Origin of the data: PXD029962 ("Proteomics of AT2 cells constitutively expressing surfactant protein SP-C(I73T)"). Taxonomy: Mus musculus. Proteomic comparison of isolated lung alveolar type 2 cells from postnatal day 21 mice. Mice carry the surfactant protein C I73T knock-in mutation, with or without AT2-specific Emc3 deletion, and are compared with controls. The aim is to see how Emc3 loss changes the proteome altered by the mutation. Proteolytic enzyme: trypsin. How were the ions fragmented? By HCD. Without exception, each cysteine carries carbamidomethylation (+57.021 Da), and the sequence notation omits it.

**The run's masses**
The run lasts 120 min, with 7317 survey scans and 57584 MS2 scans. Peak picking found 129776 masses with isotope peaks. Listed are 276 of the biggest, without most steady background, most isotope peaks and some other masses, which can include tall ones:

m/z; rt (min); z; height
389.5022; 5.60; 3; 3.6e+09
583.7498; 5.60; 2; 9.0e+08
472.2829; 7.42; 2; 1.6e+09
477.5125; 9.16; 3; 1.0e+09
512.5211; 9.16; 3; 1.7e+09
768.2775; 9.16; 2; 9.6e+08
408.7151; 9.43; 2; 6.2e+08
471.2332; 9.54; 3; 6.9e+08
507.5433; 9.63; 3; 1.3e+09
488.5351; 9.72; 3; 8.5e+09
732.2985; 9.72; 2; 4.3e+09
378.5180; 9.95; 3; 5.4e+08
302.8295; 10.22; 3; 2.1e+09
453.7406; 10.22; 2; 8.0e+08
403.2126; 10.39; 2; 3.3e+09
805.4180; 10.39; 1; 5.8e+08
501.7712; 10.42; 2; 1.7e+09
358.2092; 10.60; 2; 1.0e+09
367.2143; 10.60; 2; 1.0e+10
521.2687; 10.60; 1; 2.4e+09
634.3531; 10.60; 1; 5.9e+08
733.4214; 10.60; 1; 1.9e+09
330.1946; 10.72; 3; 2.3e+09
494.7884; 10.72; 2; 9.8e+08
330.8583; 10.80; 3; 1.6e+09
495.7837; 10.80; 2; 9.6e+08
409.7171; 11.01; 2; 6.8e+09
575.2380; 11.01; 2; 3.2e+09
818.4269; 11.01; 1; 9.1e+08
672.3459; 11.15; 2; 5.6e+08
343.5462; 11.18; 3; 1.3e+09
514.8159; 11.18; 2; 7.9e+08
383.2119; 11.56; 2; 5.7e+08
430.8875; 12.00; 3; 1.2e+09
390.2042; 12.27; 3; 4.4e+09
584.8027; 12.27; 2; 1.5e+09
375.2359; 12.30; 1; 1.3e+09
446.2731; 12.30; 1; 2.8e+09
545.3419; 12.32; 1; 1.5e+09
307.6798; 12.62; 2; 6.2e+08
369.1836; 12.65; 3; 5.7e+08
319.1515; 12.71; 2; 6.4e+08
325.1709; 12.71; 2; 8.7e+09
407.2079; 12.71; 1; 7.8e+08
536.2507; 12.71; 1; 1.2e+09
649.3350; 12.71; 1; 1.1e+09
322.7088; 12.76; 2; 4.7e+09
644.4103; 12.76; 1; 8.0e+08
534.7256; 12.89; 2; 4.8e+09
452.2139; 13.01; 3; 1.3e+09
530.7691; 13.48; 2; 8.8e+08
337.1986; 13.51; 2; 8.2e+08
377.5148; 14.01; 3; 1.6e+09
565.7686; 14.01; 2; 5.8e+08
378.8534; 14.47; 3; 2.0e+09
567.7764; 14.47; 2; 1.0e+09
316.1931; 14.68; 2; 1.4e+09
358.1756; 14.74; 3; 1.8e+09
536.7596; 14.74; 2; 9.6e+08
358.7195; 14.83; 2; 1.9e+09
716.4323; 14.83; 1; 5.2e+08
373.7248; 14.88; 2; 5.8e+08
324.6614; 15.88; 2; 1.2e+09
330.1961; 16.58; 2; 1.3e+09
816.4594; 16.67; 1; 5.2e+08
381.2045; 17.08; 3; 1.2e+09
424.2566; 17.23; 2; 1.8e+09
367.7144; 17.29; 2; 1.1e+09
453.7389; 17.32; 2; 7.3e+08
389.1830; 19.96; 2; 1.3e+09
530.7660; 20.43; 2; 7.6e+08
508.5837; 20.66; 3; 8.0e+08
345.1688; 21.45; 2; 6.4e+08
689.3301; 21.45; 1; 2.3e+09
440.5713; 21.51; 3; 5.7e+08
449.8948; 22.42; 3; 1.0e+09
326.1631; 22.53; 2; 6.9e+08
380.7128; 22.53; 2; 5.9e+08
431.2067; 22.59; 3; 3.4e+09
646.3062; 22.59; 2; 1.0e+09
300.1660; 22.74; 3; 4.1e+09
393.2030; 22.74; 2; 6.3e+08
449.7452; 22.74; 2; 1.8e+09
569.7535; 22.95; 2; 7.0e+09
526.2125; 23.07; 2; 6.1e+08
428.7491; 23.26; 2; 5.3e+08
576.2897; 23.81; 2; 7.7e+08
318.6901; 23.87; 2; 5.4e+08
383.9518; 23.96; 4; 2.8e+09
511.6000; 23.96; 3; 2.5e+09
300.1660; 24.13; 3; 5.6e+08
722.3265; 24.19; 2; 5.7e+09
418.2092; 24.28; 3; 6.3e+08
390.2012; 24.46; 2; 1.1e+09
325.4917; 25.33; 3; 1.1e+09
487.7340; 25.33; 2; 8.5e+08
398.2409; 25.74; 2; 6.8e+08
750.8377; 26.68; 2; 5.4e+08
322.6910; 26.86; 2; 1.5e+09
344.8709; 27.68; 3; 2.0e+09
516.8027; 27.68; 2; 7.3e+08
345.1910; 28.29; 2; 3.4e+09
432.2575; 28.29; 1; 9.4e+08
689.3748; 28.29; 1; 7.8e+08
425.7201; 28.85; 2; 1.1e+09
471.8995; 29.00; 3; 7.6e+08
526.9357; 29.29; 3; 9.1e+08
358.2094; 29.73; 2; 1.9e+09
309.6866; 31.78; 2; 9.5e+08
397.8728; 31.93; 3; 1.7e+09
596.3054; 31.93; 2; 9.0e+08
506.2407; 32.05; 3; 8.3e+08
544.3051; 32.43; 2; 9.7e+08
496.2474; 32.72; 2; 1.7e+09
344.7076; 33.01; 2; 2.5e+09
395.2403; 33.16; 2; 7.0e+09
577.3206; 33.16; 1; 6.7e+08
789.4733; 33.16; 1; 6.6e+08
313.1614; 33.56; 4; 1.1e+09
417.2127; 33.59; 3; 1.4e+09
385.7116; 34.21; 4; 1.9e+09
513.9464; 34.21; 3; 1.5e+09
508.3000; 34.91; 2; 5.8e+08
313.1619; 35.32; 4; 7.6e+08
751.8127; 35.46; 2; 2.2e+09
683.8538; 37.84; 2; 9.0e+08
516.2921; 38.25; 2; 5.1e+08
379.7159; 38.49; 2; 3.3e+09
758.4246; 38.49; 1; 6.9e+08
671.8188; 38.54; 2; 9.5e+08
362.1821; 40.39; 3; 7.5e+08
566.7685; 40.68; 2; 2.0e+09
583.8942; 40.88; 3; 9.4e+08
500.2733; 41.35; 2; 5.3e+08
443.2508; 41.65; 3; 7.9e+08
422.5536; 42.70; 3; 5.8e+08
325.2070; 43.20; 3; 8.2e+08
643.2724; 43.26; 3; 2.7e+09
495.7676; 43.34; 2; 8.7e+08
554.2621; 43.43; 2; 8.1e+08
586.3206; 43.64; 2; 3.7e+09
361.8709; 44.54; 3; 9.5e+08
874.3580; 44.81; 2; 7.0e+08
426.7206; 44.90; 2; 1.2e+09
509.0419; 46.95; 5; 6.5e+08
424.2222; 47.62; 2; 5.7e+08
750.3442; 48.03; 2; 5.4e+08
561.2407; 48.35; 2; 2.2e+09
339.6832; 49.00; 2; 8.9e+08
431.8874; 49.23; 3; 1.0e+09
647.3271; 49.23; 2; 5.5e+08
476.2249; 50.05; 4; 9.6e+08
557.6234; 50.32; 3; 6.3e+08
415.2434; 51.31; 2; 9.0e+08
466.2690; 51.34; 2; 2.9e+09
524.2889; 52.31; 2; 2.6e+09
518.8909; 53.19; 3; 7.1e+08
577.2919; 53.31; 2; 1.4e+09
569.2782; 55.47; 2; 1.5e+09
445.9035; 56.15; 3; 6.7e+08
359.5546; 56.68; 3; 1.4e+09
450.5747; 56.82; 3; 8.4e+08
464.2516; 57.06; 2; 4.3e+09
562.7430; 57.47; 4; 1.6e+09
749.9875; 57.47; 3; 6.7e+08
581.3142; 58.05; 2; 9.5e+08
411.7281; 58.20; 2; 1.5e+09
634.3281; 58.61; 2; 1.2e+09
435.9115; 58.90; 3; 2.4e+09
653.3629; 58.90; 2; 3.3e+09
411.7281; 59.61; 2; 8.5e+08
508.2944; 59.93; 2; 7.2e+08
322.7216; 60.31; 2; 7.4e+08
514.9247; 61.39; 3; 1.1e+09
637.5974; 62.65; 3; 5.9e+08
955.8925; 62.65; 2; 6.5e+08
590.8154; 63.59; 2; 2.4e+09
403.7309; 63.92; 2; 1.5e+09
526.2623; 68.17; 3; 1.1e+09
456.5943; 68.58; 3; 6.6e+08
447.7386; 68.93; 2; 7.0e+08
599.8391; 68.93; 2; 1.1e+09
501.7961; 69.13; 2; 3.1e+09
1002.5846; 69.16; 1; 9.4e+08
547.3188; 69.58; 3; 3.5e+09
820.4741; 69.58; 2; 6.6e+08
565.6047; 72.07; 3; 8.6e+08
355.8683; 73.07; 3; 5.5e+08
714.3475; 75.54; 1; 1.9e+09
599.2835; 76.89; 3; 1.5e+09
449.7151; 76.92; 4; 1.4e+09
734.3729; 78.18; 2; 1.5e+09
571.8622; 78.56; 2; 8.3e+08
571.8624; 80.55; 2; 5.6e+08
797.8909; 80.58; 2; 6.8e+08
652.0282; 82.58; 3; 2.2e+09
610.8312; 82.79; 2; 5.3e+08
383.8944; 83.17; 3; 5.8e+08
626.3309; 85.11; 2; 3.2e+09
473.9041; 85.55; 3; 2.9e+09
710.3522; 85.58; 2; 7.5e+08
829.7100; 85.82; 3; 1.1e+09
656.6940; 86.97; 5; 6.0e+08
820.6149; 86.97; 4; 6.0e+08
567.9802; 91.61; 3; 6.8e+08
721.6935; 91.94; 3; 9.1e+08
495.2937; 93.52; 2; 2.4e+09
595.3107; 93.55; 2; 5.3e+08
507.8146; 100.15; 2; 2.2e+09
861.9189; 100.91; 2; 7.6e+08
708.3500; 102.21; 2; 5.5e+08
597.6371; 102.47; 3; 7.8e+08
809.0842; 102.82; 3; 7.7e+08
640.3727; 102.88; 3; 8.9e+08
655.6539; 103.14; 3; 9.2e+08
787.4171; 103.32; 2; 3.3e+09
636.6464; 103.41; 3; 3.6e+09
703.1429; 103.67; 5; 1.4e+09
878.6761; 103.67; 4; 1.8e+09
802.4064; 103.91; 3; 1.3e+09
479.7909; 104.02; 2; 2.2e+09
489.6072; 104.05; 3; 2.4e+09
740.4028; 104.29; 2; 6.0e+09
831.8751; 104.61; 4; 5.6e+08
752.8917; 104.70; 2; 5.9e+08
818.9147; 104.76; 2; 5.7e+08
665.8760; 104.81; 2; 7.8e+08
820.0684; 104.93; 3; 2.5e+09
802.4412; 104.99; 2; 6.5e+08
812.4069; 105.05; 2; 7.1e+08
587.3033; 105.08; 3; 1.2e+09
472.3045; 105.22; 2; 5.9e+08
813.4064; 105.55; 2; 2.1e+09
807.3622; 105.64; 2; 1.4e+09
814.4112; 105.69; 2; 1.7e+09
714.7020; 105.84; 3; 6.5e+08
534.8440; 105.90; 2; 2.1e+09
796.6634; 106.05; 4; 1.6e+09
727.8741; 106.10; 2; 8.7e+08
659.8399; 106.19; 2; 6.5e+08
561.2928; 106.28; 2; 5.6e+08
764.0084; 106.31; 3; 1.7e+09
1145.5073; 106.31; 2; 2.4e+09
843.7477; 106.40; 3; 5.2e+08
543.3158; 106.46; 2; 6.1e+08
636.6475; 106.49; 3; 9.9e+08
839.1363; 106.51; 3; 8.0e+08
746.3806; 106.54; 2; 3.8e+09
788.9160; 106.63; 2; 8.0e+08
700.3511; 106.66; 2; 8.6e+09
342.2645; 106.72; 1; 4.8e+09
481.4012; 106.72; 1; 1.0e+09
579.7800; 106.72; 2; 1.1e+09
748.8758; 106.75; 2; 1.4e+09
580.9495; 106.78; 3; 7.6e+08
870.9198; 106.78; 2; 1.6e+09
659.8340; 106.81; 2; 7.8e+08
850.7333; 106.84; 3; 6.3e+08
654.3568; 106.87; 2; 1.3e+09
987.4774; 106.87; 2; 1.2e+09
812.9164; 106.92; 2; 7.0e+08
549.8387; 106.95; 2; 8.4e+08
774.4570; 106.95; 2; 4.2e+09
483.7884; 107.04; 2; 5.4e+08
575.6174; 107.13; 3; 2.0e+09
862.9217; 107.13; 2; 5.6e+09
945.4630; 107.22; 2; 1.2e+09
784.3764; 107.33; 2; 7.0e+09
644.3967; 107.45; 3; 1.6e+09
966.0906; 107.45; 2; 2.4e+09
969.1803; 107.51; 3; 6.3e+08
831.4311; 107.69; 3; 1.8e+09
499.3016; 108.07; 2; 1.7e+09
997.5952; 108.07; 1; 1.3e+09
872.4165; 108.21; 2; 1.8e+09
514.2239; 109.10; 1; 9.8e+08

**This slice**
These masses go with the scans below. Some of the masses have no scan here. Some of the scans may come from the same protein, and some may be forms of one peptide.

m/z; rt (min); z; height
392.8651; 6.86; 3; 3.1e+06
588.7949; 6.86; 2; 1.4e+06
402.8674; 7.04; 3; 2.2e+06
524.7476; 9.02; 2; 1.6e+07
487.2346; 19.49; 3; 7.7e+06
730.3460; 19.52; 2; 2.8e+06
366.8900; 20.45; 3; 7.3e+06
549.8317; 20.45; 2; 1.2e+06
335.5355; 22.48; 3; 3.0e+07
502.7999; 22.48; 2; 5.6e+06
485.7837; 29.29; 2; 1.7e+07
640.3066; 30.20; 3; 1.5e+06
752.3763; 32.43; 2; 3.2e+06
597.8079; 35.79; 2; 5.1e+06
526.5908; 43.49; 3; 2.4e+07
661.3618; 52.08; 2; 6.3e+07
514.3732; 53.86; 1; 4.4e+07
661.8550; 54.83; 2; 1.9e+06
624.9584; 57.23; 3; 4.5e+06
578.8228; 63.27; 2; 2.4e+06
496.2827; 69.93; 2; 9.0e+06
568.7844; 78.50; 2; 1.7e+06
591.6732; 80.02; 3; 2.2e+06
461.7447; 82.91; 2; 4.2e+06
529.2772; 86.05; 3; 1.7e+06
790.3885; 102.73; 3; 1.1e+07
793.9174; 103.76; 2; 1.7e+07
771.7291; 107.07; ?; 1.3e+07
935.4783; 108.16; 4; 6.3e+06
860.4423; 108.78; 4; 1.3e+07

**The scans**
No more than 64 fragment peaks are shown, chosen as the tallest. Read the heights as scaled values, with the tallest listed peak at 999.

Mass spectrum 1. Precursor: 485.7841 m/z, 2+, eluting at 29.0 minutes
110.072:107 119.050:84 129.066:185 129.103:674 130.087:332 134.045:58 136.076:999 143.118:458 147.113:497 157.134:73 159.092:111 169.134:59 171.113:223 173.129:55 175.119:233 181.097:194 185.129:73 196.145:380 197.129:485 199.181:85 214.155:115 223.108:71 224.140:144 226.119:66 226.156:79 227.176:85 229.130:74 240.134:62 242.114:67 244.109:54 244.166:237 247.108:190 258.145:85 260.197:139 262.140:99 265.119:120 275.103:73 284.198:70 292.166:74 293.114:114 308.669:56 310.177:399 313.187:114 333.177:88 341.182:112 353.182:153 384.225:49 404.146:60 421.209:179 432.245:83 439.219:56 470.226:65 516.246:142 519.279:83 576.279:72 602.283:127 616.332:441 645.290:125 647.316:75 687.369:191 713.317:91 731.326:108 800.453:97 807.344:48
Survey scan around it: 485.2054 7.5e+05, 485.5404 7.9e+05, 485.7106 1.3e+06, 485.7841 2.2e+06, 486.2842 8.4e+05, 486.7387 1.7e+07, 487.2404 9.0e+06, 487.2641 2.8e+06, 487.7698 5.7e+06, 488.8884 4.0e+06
Assignments: y1 +K (147.113), y4 +GVE (432.245), y5 +S (519.279), y6 +P (616.332), y6^2+ (308.669), y7 +A (687.369), y8 +I (800.453), b2 +AV (171.113), b3 +I (284.198), y1-H2O (129.103), y1-NH3 (130.087), y2-H2O (258.145), a2 (143.118), int(PSG) (242.114), int(PSGV) (341.182), int(PSGVE) (470.226)
Best match: AVIAPSGVEK, 99%

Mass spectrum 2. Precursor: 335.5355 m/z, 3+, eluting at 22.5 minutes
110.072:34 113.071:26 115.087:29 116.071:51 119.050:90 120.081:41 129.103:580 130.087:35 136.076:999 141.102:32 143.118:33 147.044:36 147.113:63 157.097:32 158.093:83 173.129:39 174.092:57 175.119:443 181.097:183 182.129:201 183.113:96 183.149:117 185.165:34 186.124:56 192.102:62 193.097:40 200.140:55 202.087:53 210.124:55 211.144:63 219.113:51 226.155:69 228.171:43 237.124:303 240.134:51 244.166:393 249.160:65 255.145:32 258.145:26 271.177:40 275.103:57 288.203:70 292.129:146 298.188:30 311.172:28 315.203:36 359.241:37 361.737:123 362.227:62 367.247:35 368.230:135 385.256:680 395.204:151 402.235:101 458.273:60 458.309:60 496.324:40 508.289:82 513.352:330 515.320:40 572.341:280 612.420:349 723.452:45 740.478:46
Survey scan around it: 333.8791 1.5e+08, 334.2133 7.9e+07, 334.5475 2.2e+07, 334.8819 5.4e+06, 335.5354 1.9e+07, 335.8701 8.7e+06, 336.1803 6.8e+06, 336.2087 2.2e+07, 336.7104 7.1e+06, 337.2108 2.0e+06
Assignments: y1 +R (175.119), y2 +I (288.203), y3 +P (385.256), y4 +K (513.352), y5 +V (612.420), y6 +Q (740.478), y1-NH3 (158.093), y2-NH3 (271.177), y3-H2O (367.247), y3-NH3 (368.230), y4-NH3 (496.324), y6-NH3 (723.452), y6-NH3^2+ (362.227), a2 (237.124), int(PI-CO) (183.149), int(PI) (211.144), int(KP) (226.155), int(VK) (228.171), int(YQ) (292.129), Y immonium (136.076)
Best match: TYQVKPIR, 99%

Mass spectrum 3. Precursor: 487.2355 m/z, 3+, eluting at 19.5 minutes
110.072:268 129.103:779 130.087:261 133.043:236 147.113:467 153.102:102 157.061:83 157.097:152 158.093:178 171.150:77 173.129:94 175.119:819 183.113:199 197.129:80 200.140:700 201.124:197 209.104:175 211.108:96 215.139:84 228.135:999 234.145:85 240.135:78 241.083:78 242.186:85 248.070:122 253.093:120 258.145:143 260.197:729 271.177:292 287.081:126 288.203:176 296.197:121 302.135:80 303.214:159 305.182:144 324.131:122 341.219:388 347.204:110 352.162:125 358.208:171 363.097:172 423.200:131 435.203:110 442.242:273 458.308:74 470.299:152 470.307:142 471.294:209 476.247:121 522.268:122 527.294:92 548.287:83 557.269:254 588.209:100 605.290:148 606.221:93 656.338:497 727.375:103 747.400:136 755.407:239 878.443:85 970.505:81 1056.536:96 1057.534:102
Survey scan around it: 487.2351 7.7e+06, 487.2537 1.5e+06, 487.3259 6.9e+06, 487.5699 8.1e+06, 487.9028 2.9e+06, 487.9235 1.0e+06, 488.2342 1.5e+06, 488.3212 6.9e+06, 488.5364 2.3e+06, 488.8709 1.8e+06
Assignments: y1 +K (147.113), y2 +S (234.145), y3 +A (305.182), y4 +H (442.242), y5 +D (557.269), y6 +V (656.338), y7 +V (755.407), y10 +SDV (1056.536), y12^3+ +SC (435.203), b2 +VG (157.097), b6 (606.221), y1-NH3 (130.087), y9-H2O^2+ (476.247), b6-H2O (588.209), a2 (129.103), int(SDV) (302.135), int(DHA) (324.131), int(VDH) (352.162), int(CSD) (363.097), int(VDHA) (423.200), H immonium (110.072), C(cam) immonium (133.043), y10 M+1 (1057.534)
Best match: VGSCSDVVVDHASK, 99%

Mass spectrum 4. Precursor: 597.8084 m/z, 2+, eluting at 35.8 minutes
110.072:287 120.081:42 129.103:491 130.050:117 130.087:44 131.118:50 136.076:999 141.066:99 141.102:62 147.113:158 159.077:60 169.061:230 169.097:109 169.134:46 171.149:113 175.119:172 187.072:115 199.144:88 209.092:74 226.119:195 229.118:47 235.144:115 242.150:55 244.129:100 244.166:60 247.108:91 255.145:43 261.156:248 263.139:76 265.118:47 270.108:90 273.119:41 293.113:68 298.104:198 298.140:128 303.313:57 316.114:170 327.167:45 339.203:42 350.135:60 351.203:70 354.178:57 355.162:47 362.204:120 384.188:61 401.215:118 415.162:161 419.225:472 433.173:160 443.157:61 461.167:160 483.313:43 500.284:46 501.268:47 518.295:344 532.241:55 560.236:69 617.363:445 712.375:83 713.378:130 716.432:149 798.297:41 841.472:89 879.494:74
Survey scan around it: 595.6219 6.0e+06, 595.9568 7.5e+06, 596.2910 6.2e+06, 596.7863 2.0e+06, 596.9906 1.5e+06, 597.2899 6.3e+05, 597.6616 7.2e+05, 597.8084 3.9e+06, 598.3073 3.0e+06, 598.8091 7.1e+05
Assignments: y1 +K (147.113), y2 +N (261.156), y3 +T (362.204), y4 +G (419.225), y5 +V (518.295), y6 +V (617.363), y7 +V (716.432), y8 +Y (879.494), b2 +EG (187.072), b3 +E (316.114), y1-H2O (129.103), y1-NH3 (130.087), y2-NH3 (244.129), y4-H2O (401.215), y5-H2O (500.284), y5-NH3 (501.268), b2-H2O (169.061), b3-H2O (298.104), b4-H2O (461.167), b5-H2O (560.236), a2 (159.077), int(VV-CO) (171.149), int(VV) (199.144), int(YV-CO) (235.144), int(YV) (263.139), int(EY-CO) (265.118), int(GTN) (273.119), int(EY) (293.113), int(GEY) (350.135), Y immonium (136.076)
Best match: EGEYVVVGTNK, 99%

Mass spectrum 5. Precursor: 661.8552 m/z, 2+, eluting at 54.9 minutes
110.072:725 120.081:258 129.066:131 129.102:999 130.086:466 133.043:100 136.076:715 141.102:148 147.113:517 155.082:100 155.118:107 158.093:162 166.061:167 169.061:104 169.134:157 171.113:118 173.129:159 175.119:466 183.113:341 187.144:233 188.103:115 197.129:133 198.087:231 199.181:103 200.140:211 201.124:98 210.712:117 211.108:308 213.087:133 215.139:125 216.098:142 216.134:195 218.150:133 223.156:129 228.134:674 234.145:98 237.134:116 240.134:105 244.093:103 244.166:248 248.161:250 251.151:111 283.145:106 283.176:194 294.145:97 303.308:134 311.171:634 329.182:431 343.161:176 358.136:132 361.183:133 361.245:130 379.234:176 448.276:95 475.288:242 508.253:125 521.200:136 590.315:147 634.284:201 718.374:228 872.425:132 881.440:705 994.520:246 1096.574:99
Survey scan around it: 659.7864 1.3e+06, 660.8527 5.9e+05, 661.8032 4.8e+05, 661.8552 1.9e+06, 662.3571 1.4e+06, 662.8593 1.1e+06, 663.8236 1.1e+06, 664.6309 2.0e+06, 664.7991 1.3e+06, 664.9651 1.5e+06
Assignments: y1 +K (147.113), y2 +T (248.161), y3 +L (361.245), y4 +N (475.288), y5 +N(+0.98) (590.315), y6 +Q (718.374), y7 +Y (881.440), y8 +I (994.520), b2 +LN (228.134), b3 +T (329.182), y1-H2O (129.102), y1-NH3 (130.086), b2-NH3 (211.108), b3-H2O (311.171), a2 (200.140), int(TI-CO) (187.144), int(NT-CO) (188.103), int(TI-H2O) (197.129), int(NT-H2O) (198.087), int(TI) (215.139), int(NT) (216.098), int(QN(+0.98)) (244.093), int(N(+0.98)NL) (343.161), int(QN(+0.98)N) (358.136), int(YQN(+0.98)N) (521.200), Y immonium (136.076)
Best match: LNTIYQN(+0.98)NLTK, 90% / LNTIYQNN(+0.98)LTK, 5%

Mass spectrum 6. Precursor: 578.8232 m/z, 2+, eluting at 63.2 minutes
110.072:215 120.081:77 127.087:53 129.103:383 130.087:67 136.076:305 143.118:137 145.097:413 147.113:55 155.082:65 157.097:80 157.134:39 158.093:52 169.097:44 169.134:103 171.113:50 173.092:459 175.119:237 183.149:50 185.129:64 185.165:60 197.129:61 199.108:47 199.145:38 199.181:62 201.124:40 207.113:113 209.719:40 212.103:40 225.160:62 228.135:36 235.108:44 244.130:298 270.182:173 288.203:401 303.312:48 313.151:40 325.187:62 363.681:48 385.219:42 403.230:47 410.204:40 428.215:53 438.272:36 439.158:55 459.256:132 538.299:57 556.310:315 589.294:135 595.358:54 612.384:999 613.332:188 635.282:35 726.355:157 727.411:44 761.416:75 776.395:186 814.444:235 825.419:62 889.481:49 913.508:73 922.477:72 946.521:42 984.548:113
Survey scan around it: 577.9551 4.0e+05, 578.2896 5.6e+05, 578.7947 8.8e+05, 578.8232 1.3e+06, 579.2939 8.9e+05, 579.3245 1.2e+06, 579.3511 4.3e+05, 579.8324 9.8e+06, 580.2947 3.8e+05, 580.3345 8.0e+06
Assignments: y1 +R (175.119), y2 +L (288.203), y5 +PIN (612.384), y6 +D (727.411), y7 +S (814.444), y8 +V (913.508), y9 +A (984.548), b2 +TA (173.092), b3 +A (244.130), y1-NH3 (158.093), y3-NH3 (385.219), y5-NH3 (595.358), b2-H2O (155.082), b4-H2O (325.187), a2 (145.097), int(AV-CO) (143.118), int(AV) (171.113), int(IN) (228.135), int(PINL) (438.272)
Best match: TAAVSDPINLR, 99%

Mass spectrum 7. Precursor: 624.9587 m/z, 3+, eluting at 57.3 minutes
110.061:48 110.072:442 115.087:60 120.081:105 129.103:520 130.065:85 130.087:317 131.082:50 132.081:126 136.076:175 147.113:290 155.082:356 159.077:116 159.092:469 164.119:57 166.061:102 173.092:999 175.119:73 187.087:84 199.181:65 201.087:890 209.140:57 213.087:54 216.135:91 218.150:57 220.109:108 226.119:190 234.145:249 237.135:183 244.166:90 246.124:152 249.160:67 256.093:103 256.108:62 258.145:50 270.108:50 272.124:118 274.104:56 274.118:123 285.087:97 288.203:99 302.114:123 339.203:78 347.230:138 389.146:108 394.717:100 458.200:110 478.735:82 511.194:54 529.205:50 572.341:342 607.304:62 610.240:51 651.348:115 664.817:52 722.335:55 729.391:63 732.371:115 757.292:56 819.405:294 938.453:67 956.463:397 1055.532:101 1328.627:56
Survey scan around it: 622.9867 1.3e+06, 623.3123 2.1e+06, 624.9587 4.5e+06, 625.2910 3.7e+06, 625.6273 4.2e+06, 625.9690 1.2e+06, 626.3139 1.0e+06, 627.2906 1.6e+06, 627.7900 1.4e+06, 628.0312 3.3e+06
Assignments: y1 +K (147.113), y2 +S (234.145), y3 +L (347.230), y5 +PQ (572.341), y6 +C (732.371), y7 +S (819.405), y8 +H (956.463), y8^2+ (478.735), y9 +V (1055.532), y11^2+ +SA (607.304), y12 +D (1328.627), y12^2+ (664.817), b2 +AE (201.087), b3 +A (272.124), y1-H2O (129.103), y1-NH3 (130.087), y2-H2O (216.135), y8-H2O (938.453), a2 (173.092), int(AS-CO) (131.082), int(AS) (159.077), int(VH-CO) (209.140), int(PQ) (226.119), int(VH) (237.135), int(SW-CO) (246.124), int(DSA-H2O) (256.093), int(SW-H2O) (256.108), int(SAV) (258.145), int(DSA) (274.104), int(SW) (274.118), int(WD) (302.114), int(PQL) (339.203), int(SWD) (389.146), H immonium (110.072), W immonium (159.092)
Best match: AEASWDSAVHSCPQLSK, 99%

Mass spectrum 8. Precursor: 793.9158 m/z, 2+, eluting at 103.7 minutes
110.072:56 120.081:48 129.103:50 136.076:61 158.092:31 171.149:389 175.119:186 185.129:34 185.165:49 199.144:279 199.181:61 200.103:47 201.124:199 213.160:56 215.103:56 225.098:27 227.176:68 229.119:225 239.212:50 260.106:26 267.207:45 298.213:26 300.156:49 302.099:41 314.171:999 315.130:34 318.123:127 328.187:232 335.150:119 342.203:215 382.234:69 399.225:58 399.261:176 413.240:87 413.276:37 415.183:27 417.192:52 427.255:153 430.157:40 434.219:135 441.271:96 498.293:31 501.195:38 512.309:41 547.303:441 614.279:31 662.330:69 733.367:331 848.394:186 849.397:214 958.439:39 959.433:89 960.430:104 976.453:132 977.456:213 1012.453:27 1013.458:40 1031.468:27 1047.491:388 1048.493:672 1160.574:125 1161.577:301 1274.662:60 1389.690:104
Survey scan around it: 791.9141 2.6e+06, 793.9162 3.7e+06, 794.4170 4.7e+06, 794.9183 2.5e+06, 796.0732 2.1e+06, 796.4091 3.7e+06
Assignments: y1 +R (175.119), y2 +C (335.150), y3 +V (434.219), y4 +I (547.303), y5 +D (662.330), y6 +A (733.367), y7 +D (848.394), y8 +Q (976.453), y9 +A (1047.491), y10 +L (1160.574), b2 +VV (199.144), b3 +D (314.171), b4 +L (427.255), y1-NH3 (158.092), y2-NH3 (318.123), y3-NH3 (417.192), y8-H2O (958.439), y8-NH3 (959.433), a2 (171.149), a4 (399.261), int(LA) (185.129), int(IV-CO) (185.165), int(LL-CO) (199.181), int(AQ) (200.103), int(DL-CO) (201.124), int(IV) (213.160), int(VD) (215.103), int(LL) (227.176), int(DL) (229.119), int(VC) (260.106), int(LLA) (298.213), int(ADI) (300.156), int(DAD) (302.099), int(AQD) (315.130), int(VDL) (328.187), int(DLL) (342.203), int(ADIV) (399.225), int(DLLA) (413.240), int(DADI) (415.183), int(QDAD) (430.157), int(VDLL) (441.271), y8-NH3 M+1 (960.430)
Best match: VVDLLAQDADIVCR, 99%

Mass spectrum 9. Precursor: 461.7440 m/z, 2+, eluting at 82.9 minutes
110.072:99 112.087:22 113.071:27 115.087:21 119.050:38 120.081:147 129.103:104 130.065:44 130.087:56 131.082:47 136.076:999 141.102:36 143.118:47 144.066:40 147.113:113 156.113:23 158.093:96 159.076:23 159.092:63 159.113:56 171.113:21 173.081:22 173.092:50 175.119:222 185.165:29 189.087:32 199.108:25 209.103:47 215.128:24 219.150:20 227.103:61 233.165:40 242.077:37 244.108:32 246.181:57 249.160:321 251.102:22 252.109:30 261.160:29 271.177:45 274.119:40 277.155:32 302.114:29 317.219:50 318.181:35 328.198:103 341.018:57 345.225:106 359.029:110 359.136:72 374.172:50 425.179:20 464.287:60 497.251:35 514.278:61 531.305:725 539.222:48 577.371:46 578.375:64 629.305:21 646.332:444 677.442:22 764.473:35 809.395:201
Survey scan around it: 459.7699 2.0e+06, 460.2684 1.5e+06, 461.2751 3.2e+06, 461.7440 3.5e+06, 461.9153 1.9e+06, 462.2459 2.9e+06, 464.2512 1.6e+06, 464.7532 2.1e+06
Assignments: y1 +R (175.119), y3 +GL (345.225), y4 +W (531.305), y5 +D (646.332), y6 +Y (809.395), b2 +LY (277.155), y1-NH3 (158.093), y2-NH3 (271.177), y3-NH3 (328.198), y4-NH3 (514.278), y5-NH3 (629.305), b3-H2O (374.172), a2 (249.160), int(GL-CO) (143.118), int(GL) (171.113), int(WG) (244.108), int(DW-CO) (274.119), int(DW) (302.114), int(DWG) (359.136), R-NH3 immonium (112.087), Y immonium (136.076), W immonium (159.092)
Best match: LYDWGLR, 99%

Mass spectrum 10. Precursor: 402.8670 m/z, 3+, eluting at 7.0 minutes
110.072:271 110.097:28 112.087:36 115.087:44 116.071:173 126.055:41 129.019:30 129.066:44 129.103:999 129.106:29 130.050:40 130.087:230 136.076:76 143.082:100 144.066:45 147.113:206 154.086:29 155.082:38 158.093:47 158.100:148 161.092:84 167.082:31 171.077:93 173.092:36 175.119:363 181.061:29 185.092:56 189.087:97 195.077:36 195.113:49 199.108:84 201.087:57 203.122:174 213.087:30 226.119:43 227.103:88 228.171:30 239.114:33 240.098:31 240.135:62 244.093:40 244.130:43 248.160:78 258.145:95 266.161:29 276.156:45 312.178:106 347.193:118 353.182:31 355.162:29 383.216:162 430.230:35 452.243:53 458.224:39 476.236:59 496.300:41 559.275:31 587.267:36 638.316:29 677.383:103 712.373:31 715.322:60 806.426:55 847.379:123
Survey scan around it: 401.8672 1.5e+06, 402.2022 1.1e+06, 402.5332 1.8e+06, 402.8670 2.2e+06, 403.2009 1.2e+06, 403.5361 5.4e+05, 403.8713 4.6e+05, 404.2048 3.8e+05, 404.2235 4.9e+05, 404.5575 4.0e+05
Assignments: y1 +K (147.113), y2 +T (248.160), y6 (677.383), y7 +E (806.426), y8^2+ +P (452.243), b2 +ST (189.087), y1-H2O (129.103), y1-NH3 (130.087), y2-NH3^2+ (116.071), b2-H2O (171.077), a2 (161.092), int(ETAK) (430.230)
Best match: STDPETAKETK, 90% / MVKDQQEAEK as its M+1 isotope, 5%

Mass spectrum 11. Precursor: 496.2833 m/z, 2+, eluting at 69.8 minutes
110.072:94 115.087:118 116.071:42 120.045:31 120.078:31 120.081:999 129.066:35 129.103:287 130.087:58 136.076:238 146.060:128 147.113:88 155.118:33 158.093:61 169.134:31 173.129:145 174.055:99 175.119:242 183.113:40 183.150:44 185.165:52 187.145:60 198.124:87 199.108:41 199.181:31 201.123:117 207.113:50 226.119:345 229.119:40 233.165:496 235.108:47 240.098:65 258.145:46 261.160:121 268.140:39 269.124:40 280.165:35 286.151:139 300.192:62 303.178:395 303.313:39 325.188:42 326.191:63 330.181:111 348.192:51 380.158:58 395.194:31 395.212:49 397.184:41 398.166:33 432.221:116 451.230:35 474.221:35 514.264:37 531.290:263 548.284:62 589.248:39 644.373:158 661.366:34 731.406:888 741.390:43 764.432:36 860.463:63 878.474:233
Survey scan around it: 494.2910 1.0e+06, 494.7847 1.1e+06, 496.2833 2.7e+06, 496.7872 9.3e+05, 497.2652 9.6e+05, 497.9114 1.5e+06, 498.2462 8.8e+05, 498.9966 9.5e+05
Assignments: y1 +R (175.119), y2 +Q (303.178), y3 +E (432.221), y4 +V (531.290), y5 +I (644.373), y6 +S (731.406), y7 +F (878.474), b2 +IF (261.160), b3 +S (348.192), y1-NH3 (158.093), y2-NH3 (286.151), y4-NH3 (514.264), y7-H2O (860.463), b3-H2O (330.181), a2 (233.165), int(SI-CO) (173.129), int(SI-H2O) (183.113), int(SI) (201.123), int(FS-CO) (207.113), int(VE) (229.119), int(FS) (235.108), int(SIV) (300.192), F immonium (120.081)
Best match: IFSIVEQR, 99%

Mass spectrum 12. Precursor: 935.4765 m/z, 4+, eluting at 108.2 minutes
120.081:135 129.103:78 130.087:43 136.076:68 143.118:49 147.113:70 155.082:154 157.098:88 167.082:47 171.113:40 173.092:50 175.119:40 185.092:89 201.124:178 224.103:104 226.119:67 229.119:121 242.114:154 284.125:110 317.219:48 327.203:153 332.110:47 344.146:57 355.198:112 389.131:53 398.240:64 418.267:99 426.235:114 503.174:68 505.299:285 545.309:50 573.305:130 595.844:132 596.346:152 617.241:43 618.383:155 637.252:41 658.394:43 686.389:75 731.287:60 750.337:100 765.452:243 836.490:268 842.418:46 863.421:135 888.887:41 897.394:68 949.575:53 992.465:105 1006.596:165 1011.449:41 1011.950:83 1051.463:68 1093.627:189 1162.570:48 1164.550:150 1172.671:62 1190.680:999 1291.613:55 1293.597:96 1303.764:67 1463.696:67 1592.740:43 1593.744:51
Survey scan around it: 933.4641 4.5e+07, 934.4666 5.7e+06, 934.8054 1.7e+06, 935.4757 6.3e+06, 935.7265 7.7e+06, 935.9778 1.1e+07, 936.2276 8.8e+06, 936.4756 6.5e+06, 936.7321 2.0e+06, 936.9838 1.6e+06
Assignments: y1 +K (147.113), y3 +GL (317.219), y4 +T (418.267), y5 +S (505.299), y6 +I (618.383), y7 +F (765.452), y8 +A (836.490), y9 +L (949.575), y10 +G (1006.596), y11 +S (1093.627), y12 +P (1190.680), y12^2+ (595.844), y13 +L (1303.764), b2 +AT (173.092), b9 (1051.463), b10 +I (1164.550), b11 +E (1293.597), b13 +GL (1463.696), b14 +E (1592.740), y1-H2O (129.103), y1-NH3 (130.087), y4-NH3^2+ (201.124), y12-H2O (1172.671), b2-H2O (155.082), b3-H2O (284.125), int(GL-CO) (143.118), int(PS-CO) (157.098), int(PS-H2O) (167.082), int(GL) (171.113), int(PS) (185.092), int(PSG-H2O) (224.103), int(PQ) (226.119), int(DI) (229.119), int(PSG) (242.114), int(SED) (332.110), int(DID) (344.146), int(LPSG) (355.198), int(GSED) (389.131), int(PSGLA) (426.235), int(PSGLAF) (573.305), int(PQNCH) (637.252), int(PQNCHL) (750.337), F immonium (120.081), y12^2+ M+1 (596.346), b14 M+1 (1593.744)
Best match: ATEPQNCHLIEGLENGSEDIDILPSGLAFISTGLK, 99%

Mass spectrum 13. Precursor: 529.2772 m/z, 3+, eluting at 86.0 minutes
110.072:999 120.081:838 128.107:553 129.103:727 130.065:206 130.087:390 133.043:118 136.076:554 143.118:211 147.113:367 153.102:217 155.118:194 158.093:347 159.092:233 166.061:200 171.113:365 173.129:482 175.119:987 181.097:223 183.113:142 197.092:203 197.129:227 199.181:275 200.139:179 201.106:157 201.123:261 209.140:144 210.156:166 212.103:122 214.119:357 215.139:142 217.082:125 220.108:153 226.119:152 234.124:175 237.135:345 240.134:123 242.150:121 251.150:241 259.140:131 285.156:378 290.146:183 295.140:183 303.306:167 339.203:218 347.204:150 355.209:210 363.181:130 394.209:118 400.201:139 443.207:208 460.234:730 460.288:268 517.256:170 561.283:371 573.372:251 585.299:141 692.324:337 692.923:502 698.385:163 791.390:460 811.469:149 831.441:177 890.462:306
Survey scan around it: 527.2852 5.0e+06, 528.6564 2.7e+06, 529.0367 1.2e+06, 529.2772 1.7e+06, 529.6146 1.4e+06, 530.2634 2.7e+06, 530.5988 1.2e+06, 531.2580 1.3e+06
Assignments: y1 +R (175.119), y3 +MG (363.181), y4 +P (460.234), y5 +T (561.283), y6 +M (692.324), y7 +V (791.390), y8 +V (890.462), b2 +VN (214.119), b3 +A (285.156), y1-NH3 (158.093), y4-NH3 (443.207), b2-NH3 (197.092)
Best match: VNAVNPTVVMTPMGR, 99%

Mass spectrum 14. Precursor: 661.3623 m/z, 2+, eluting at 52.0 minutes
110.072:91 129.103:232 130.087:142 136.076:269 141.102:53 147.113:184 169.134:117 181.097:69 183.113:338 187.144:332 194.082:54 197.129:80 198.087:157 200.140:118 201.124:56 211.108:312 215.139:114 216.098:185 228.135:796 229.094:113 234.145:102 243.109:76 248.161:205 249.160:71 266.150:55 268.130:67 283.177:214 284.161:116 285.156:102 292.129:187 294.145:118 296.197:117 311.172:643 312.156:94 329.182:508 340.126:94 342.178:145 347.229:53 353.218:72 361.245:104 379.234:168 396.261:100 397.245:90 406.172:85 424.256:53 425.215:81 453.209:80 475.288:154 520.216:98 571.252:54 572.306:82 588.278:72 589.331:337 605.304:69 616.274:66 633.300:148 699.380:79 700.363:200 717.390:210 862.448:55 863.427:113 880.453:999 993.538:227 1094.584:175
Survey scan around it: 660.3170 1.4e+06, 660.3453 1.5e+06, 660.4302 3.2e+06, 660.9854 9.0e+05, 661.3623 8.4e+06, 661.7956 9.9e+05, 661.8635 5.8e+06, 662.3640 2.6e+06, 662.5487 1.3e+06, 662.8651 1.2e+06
Relative to scan 5, this peptide measures about 0.99 Da lighter. The peaks in common include scan 5's b2, b3, y1, y2, y3 and y4. Shifted by that mass: that scan's y5 to 589.331, y6 to 717.390, y7 to 880.453, y8 to 993.538.
Assignments: y1 +K (147.113), y2 +T (248.161), y3 +L (361.245), y4 +N (475.288), y5 +N (589.331), y6 +Q (717.390), y7 +Y (880.453), y8 +I (993.538), y9 +T (1094.584), b2 +LN (228.135), b3 +T (329.182), y1-H2O (129.103), y1-NH3 (130.087), y5-NH3 (572.306), y6-H2O (699.380), y6-NH3 (700.363), y7-H2O (862.448), y7-NH3 (863.427), b2-NH3 (211.108), b3-H2O (311.172), b3-NH3 (312.156), b4-H2O (424.256), a2 (200.140), int(TI-CO) (187.144), int(TI-H2O) (197.129), int(NT-H2O) (198.087), int(TI) (215.139), int(NT) (216.098), int(NN) (229.094), int(QN) (243.109), int(YQ) (292.129), int(NNL) (342.178), int(YQN) (406.172), int(YQNN) (520.216), Y immonium (136.076)
Best match: LNTIYQNNLTK, 99%

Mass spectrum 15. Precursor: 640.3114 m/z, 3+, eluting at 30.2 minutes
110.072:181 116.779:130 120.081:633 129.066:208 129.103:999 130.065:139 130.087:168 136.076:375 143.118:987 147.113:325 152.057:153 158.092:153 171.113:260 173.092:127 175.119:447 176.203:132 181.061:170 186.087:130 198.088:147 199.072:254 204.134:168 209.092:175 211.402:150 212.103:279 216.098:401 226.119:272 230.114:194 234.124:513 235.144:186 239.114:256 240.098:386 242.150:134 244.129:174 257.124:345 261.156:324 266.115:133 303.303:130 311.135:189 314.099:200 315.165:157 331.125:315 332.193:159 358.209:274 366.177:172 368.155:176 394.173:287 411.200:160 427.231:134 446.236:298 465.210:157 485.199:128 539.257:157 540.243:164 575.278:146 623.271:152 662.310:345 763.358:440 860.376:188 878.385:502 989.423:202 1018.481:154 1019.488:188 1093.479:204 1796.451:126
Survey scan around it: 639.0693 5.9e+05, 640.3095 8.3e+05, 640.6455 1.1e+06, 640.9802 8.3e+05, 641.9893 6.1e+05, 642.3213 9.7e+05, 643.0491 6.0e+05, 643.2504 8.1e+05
Assignments: y1 +K (147.113), y2 +N (261.156), y3 +A (332.193), y4 +N (446.236), y5 +E (575.278), y6 +S (662.310), y7 +T (763.358), y8 +D (878.385), y10 +SQ (1093.479), b2 +GI (171.113), b4 +QQ (427.231), y1-H2O (129.103), y1-NH3 (130.087), y2-NH3 (244.129), y3-NH3 (315.165), y8-H2O (860.376), y9-NH3 (989.423), a2 (143.118), int(TAG-H2O) (212.103), int(TAG) (230.114), int(SQD) (331.125)
Best match: GIQQATAGVSQDTSENANK, 99%

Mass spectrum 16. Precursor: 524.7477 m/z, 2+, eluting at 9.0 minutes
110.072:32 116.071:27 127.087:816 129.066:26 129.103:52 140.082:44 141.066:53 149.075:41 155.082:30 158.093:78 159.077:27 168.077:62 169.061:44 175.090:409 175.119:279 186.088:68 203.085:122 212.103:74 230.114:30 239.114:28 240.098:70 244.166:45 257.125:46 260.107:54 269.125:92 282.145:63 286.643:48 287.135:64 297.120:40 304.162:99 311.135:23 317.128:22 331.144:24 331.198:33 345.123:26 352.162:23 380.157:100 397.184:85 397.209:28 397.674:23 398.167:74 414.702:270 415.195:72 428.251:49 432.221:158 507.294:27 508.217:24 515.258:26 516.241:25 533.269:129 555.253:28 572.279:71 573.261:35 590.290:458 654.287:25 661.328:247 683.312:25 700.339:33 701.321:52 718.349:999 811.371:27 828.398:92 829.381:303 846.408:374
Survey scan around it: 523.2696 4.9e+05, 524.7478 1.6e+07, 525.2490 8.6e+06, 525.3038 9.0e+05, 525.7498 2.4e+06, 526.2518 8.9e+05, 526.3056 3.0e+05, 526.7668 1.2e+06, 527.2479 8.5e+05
Assignments: y1 +R (175.119), y2 +E (304.162), y3 +Q (432.221), y4 +T (533.269), y5 +G (590.290), y6 +A (661.328), y7 +G (718.349), y8 +Q (846.408), b2 +AM (203.085), b3 +Q (331.144), y1-NH3 (158.093), y2-NH3 (287.135), y3-NH3 (415.195), y4-H2O (515.258), y5-H2O (572.279), y5-NH3 (573.261), y5-H2O^2+ (286.643), y7-H2O (700.339), y7-NH3 (701.321), y8-H2O (828.398), y8-NH3 (829.381), y8-H2O^2+ (414.702), a2 (175.090), int(GA) (129.066), int(GT-H2O) (141.066), int(GT) (159.077), int(QG) (186.088), int(TQ-H2O) (212.103), int(TQ) (230.114), int(QGA) (257.125), int(MQ) (260.107), int(MQG) (317.128)
Best match: AMQGAGTQER, 99%

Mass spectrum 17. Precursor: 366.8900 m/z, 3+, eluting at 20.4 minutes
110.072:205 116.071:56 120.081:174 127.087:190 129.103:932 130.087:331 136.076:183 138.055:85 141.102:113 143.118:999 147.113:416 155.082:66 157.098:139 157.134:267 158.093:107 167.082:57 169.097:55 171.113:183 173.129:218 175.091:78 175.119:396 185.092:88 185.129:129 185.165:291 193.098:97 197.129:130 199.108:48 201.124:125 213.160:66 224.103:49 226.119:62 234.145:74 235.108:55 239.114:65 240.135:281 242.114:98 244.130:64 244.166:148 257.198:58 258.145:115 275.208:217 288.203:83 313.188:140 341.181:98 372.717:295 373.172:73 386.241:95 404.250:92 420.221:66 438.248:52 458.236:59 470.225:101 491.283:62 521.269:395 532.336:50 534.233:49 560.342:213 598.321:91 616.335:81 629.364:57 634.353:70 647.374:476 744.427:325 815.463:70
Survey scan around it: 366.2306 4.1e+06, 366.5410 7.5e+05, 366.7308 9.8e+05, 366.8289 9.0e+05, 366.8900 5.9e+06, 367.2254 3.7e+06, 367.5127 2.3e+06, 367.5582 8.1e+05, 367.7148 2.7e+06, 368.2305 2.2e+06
Relative to scan 1, this peptide measures about 128.09 Da heavier. Shared peaks include scan 1's b2 and y1. Moved by the same mass, divided by the ion's charge: scan 1's y4 to 560.342 (y5 here), y5 to 647.374 (y6 here), y6 to 744.427 (y7 here), y6^2+ to 372.717 (y7^2+ here), y7 to 815.463 (y8 here).
Assignments: y1 +K (147.113), y2 +K (275.208), y3 +E (404.250), y5 +GV (560.342), y6 +S (647.374), y7 +P (744.427), y7^2+ (372.717), y8 +A (815.463), b2 +AV (171.113), y1-H2O (129.103), y1-NH3 (130.087), y2-H2O (257.198), y3-H2O (386.241), y6-H2O (629.364), a2 (143.118), int(PSG-H2O) (224.103), int(SGV-H2O) (226.119), int(PSG) (242.114), int(SGV) (244.130), int(PSGV) (341.181), int(SGVE) (373.172), int(PSGVE) (470.225), int(PSGVEK) (598.321)
Best match: AVIAPSGVEKK, 99%

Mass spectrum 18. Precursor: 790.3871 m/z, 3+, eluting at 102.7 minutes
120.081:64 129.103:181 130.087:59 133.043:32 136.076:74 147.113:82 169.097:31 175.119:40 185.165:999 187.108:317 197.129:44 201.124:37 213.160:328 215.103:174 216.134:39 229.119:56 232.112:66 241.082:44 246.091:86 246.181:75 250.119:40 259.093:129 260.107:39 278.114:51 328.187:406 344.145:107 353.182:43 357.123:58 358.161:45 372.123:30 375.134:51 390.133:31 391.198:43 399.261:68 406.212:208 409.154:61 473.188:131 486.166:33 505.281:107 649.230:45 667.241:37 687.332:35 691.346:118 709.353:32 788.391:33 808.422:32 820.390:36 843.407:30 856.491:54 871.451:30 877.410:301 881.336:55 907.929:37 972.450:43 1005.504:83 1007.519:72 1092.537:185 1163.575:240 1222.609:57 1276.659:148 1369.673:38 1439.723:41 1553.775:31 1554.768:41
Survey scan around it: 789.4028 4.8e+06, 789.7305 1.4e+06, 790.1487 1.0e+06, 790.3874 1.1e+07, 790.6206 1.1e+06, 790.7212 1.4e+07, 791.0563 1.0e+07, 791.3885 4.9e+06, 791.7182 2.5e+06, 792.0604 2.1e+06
Assignments: y1 +K (147.113), y2 +V (246.181), y3 +C (406.212), y4 +V (505.281), y6 +GE (691.346), y7 +E (820.390), y8 +G (877.410), y9 +K (1005.504), y10 +S (1092.537), y11 +A (1163.575), y12 +L (1276.659), y13 +Y (1439.723), y14 +N (1553.775), b2 +LV (213.160), b3 +D (328.187), y1-H2O (129.103), y1-NH3 (130.087), a2 (185.165), int(VD-CO) (187.108), int(VE-CO) (201.124), int(VD) (215.103), int(SK) (216.134), int(VE) (229.119), int(VC-CO) (232.112), int(EE-H2O) (241.082), int(MN) (246.091), int(NY-CO) (250.119), int(EE) (259.093), int(VC) (260.107), int(NY) (278.114), int(DVE) (344.145), int(EMN-H2O) (357.123), int(VEE) (358.161), int(EEM-H2O) (372.123), int(EMN) (375.134), int(EEM) (390.133), int(NYL) (391.198), int(MNY) (409.154), int(DVEE) (473.188), C(cam) immonium (133.043), Y immonium (136.076), y14 M+1 (1554.768)
Best match: LVDVEEMNYLASKGEGEVCVK, 99%

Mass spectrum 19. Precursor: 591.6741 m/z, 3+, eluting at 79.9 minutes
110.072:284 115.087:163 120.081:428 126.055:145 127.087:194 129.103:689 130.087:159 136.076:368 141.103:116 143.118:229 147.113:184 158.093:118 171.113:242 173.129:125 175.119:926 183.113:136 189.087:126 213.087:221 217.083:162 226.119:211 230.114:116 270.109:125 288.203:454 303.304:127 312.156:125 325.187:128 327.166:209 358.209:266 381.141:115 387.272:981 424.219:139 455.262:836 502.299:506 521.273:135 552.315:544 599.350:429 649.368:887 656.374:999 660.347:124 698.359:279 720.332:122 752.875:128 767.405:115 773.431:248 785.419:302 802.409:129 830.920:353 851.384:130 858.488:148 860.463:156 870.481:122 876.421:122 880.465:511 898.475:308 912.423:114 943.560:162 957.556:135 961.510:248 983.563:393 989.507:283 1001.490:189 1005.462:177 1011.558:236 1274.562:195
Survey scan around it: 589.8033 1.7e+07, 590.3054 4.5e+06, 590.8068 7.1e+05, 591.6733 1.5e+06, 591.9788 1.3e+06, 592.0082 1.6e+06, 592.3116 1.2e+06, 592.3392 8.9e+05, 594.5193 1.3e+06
Assignments: y1 +K (147.113), y4 +PGG (358.209), y5 +P (455.262), y6 +P (552.315), y7 +P (649.368), y7^2+ (325.187), y17^2+ (773.431), b8 (698.359), b10 +LS (898.475), b11 +L (1011.558), y1-H2O (129.103), y1-NH3 (130.087), b10-H2O (880.465), a10 (870.481), a11 (983.563)
Best match: ARPTSAGGLSLLPPPPGGK, 99%
Apparently also in the isolation window: LGVFRAESEEGPDVLR (3+, m/z 591.98): b2 (171.113), y1 (175.119), y2 (288.203), y3 (387.272), y4 (502.299), y5 (599.350), y6 (656.374), y7 (785.419), b8 (860.463), b9 (989.507), y9 (1001.490)

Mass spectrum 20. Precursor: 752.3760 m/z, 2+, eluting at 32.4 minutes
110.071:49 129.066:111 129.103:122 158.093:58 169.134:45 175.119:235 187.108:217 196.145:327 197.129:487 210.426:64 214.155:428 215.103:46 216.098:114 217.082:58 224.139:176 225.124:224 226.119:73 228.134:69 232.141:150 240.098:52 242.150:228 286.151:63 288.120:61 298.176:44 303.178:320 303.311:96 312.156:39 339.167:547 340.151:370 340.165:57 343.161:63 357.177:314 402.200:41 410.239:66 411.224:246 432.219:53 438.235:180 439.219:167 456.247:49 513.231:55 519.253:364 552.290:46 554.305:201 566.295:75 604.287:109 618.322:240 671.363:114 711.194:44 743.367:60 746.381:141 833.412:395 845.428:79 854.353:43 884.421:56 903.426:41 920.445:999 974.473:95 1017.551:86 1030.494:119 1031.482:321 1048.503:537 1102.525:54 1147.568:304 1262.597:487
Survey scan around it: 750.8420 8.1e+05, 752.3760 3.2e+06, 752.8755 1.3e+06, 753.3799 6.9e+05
Assignments: y1 +R (175.119), y2 +G (232.141), y3 +A (303.178), y4 +E (432.219), y5 +S (519.253), y6 +V (618.322), y7 +Q (746.381), y8 +S (833.412), y9 +S (920.445), y10 +Q (1048.503), y11 +V (1147.568), y12 +D (1262.597), b2 +QL (242.150), b3 +D (357.177), b4 +V (456.247), y1-NH3 (158.093), y3-NH3 (286.151), y9-NH3 (903.426), y10-H2O (1030.494), y10-NH3 (1031.482), b2-H2O (224.139), b2-NH3 (225.124), b3-H2O (339.167), b3-NH3 (340.151), b4-H2O (438.235), b4-NH3 (439.219), b5-H2O (566.295), a2 (214.155), precursor-H2O^2+ (743.367), int(AG) (129.066), int(VS) (187.108), int(DV) (215.103), int(QS) (216.098), int(SE) (217.082), int(VQ) (228.134), int(SEA) (288.120), int(DVQ) (343.161), int(VQSS) (402.200)
Best match: QLDVQSSQVSEAGR, 99%

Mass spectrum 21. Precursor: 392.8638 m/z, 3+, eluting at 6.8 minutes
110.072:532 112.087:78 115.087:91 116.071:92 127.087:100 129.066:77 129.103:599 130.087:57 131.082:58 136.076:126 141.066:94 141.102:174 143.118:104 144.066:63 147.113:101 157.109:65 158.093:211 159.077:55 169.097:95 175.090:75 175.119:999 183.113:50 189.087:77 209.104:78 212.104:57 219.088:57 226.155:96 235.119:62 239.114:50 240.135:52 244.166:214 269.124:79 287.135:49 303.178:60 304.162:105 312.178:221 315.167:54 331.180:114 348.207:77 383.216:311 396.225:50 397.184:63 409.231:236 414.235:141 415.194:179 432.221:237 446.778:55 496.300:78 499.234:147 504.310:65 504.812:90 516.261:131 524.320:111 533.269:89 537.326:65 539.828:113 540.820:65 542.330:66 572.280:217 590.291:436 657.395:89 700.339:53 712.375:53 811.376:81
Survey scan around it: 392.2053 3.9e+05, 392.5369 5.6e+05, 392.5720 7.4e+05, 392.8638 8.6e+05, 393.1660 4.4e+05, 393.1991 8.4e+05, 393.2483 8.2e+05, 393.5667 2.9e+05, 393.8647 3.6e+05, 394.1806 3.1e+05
Against scan 16, this peptide measures about 128.09 Da heavier. Shared peaks include scan 16's y1, y2, y3, y4 and y5. Moved by the same mass: scan 16's b2 to 331.180 (b3 here).
Assignments: y1 +R (175.119), y2 +E (304.162), y3 +Q (432.221), y4 +T (533.269), y5 +G (590.291), b3 +KAM (331.180), b5 +QG (516.261), y1-H2O (157.109), y1-NH3 (158.093), y2-NH3 (287.135), y3-NH3 (415.194), y5-H2O (572.280), y7-H2O (700.339), b2-NH3 (183.113), b5-NH3 (499.234), R-NH3 immonium (112.087)
Best match: KAMQGAGTQER, 90%

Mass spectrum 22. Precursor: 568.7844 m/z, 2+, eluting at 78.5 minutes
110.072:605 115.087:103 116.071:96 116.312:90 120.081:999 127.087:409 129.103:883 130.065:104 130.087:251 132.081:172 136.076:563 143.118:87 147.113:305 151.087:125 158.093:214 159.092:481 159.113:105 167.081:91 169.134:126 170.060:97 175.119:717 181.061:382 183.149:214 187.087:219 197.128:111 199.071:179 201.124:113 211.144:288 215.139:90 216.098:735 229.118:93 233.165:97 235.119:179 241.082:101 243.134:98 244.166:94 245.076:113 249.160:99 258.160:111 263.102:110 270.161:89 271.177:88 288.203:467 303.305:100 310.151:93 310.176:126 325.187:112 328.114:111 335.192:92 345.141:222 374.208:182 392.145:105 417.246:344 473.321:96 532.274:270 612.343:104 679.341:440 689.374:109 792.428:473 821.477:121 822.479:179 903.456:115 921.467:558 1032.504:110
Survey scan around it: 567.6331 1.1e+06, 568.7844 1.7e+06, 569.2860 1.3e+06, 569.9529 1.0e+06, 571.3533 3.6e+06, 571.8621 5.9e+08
Assignments: y1 +R (175.119), y2 +I (288.203), y3 +E (417.246), y4 +D (532.274), y5 +F (679.341), y6 +L (792.428), y7 +E (921.467), b2 +SQ (216.098), b3 +E (345.141), y1-NH3 (158.093), y2-NH3 (271.177), y7-H2O (903.456), y8-NH3 (1032.504), b2-NH3 (199.071), b3-NH3 (328.114), int(EL-CO) (215.139), int(EL) (243.134), int(DE) (245.076), int(FD) (263.102), int(FDE) (392.145), F immonium (120.081)
Best match: SQELFDEIR, 99%

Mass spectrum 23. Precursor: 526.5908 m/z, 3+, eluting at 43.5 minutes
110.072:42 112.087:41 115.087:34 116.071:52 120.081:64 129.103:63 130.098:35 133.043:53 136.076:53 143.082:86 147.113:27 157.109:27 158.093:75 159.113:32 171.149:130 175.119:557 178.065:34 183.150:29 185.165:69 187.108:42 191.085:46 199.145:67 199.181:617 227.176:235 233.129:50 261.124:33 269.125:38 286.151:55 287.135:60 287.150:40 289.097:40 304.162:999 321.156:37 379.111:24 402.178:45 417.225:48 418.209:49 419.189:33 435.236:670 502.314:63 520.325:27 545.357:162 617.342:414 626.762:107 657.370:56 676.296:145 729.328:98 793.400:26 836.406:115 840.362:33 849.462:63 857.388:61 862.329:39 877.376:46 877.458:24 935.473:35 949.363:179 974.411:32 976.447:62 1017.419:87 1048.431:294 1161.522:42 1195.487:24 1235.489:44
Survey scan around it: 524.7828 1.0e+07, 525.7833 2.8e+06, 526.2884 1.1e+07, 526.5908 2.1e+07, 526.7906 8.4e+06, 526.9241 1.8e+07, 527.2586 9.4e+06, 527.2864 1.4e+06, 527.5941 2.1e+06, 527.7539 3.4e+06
Assignments: y1 +R (175.119), y2 +E (304.162), y3 +D (419.189), y10^2+ (626.762), y11^2+ +V (676.296), b2 +LL (227.176), y1-H2O (157.109), y1-NH3 (158.093), y2-H2O (286.151), y2-NH3 (287.135), y6-NH3 (729.328), y7-NH3 (857.388), y8-NH3 (1017.419), y10-NH3 (1235.489), a2 (199.181), int(VS-CO) (159.113), int(VS) (187.108), int(CQ) (289.097), int(SMC) (379.111), R-NH3 immonium (112.087), C(cam) immonium (133.043)
Best match: LLVSMCQGNRDER, 90%

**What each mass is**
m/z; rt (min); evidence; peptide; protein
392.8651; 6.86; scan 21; KAMQGAGTQER; Anxa7
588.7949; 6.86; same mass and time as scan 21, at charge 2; KAMQGAGTQER; Anxa7
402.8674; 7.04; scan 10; STDPETAKETK; Prrc2c
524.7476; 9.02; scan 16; AMQGAGTQER; Anxa7
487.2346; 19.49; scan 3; VGSCSDVVVDHASK; B4galnt1
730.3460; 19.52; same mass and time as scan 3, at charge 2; VGSCSDVVVDHASK; B4galnt1
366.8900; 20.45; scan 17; AVIAPSGVEKK; Ndufb11
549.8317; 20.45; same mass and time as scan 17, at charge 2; AVIAPSGVEKK; Ndufb11
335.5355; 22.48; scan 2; TYQVKPIR; Metap2
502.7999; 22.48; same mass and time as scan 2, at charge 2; TYQVKPIR; Metap2
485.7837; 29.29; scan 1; AVIAPSGVEK; Ndufb11
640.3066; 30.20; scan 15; GIQQATAGVSQDTSENANK; Nr3c1
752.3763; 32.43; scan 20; QLDVQSSQVSEAGR; Zc3h14
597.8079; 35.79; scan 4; EGEYVVVGTNK; Kif13b
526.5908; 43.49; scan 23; LLVSMCQGNRDER; Anxa7
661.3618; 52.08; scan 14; LNTIYQNNLTK; Gsr
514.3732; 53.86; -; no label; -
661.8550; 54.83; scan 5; LNTIYQN(+0.98)NLTK (site uncertain); Gsr
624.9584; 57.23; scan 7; AEASWDSAVHSCPQLSK; Kif13b
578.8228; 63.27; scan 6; TAAVSDPINLR; Dop1b
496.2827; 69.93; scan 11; IFSIVEQR; Hars1
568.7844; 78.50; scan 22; SQELFDEIR; Nr3c1
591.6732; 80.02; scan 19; ARPTSAGGLSLLPPPPGGK; Necap2
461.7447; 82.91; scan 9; LYDWGLR; Apoo
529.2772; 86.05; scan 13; VNAVNPTVVMTPMGR; Dcxr
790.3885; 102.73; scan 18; LVDVEEMNYLASKGEGEVCVK; Acsl1
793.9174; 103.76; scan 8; VVDLLAQDADIVCR; Adss2
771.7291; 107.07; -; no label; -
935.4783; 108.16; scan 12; ATEPQNCHLIEGLENGSEDIDILPSGLAFISTGLK; Pon3
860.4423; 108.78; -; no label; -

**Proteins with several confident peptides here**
- Scans 1 and 17: 2 peptides of NADH dehydrogenase [ubiquinone] 1 beta subcomplex subunit 11, mitochondrial (Ndufb11, O09111). These scans cover residues 34-44 of its 151 residues.
- Scans 4 and 7: 2 peptides of Kinesin family member 13B (Kif13b, A0A286YCV9). These scans cover residues 1222-1238 and 1723-1733 of its 1847 residues.
- Scans 15 and 22: 2 peptides of Glucocorticoid receptor (Nr3c1, P06537). These scans cover residues 515-533 and 697-705 of its 792 residues.
- Scans 16, 21 and 23: 3 peptides of Annexin A7 (Anxa7, Q07076). These scans cover residues 243-253 and 297-309 of its 463 residues.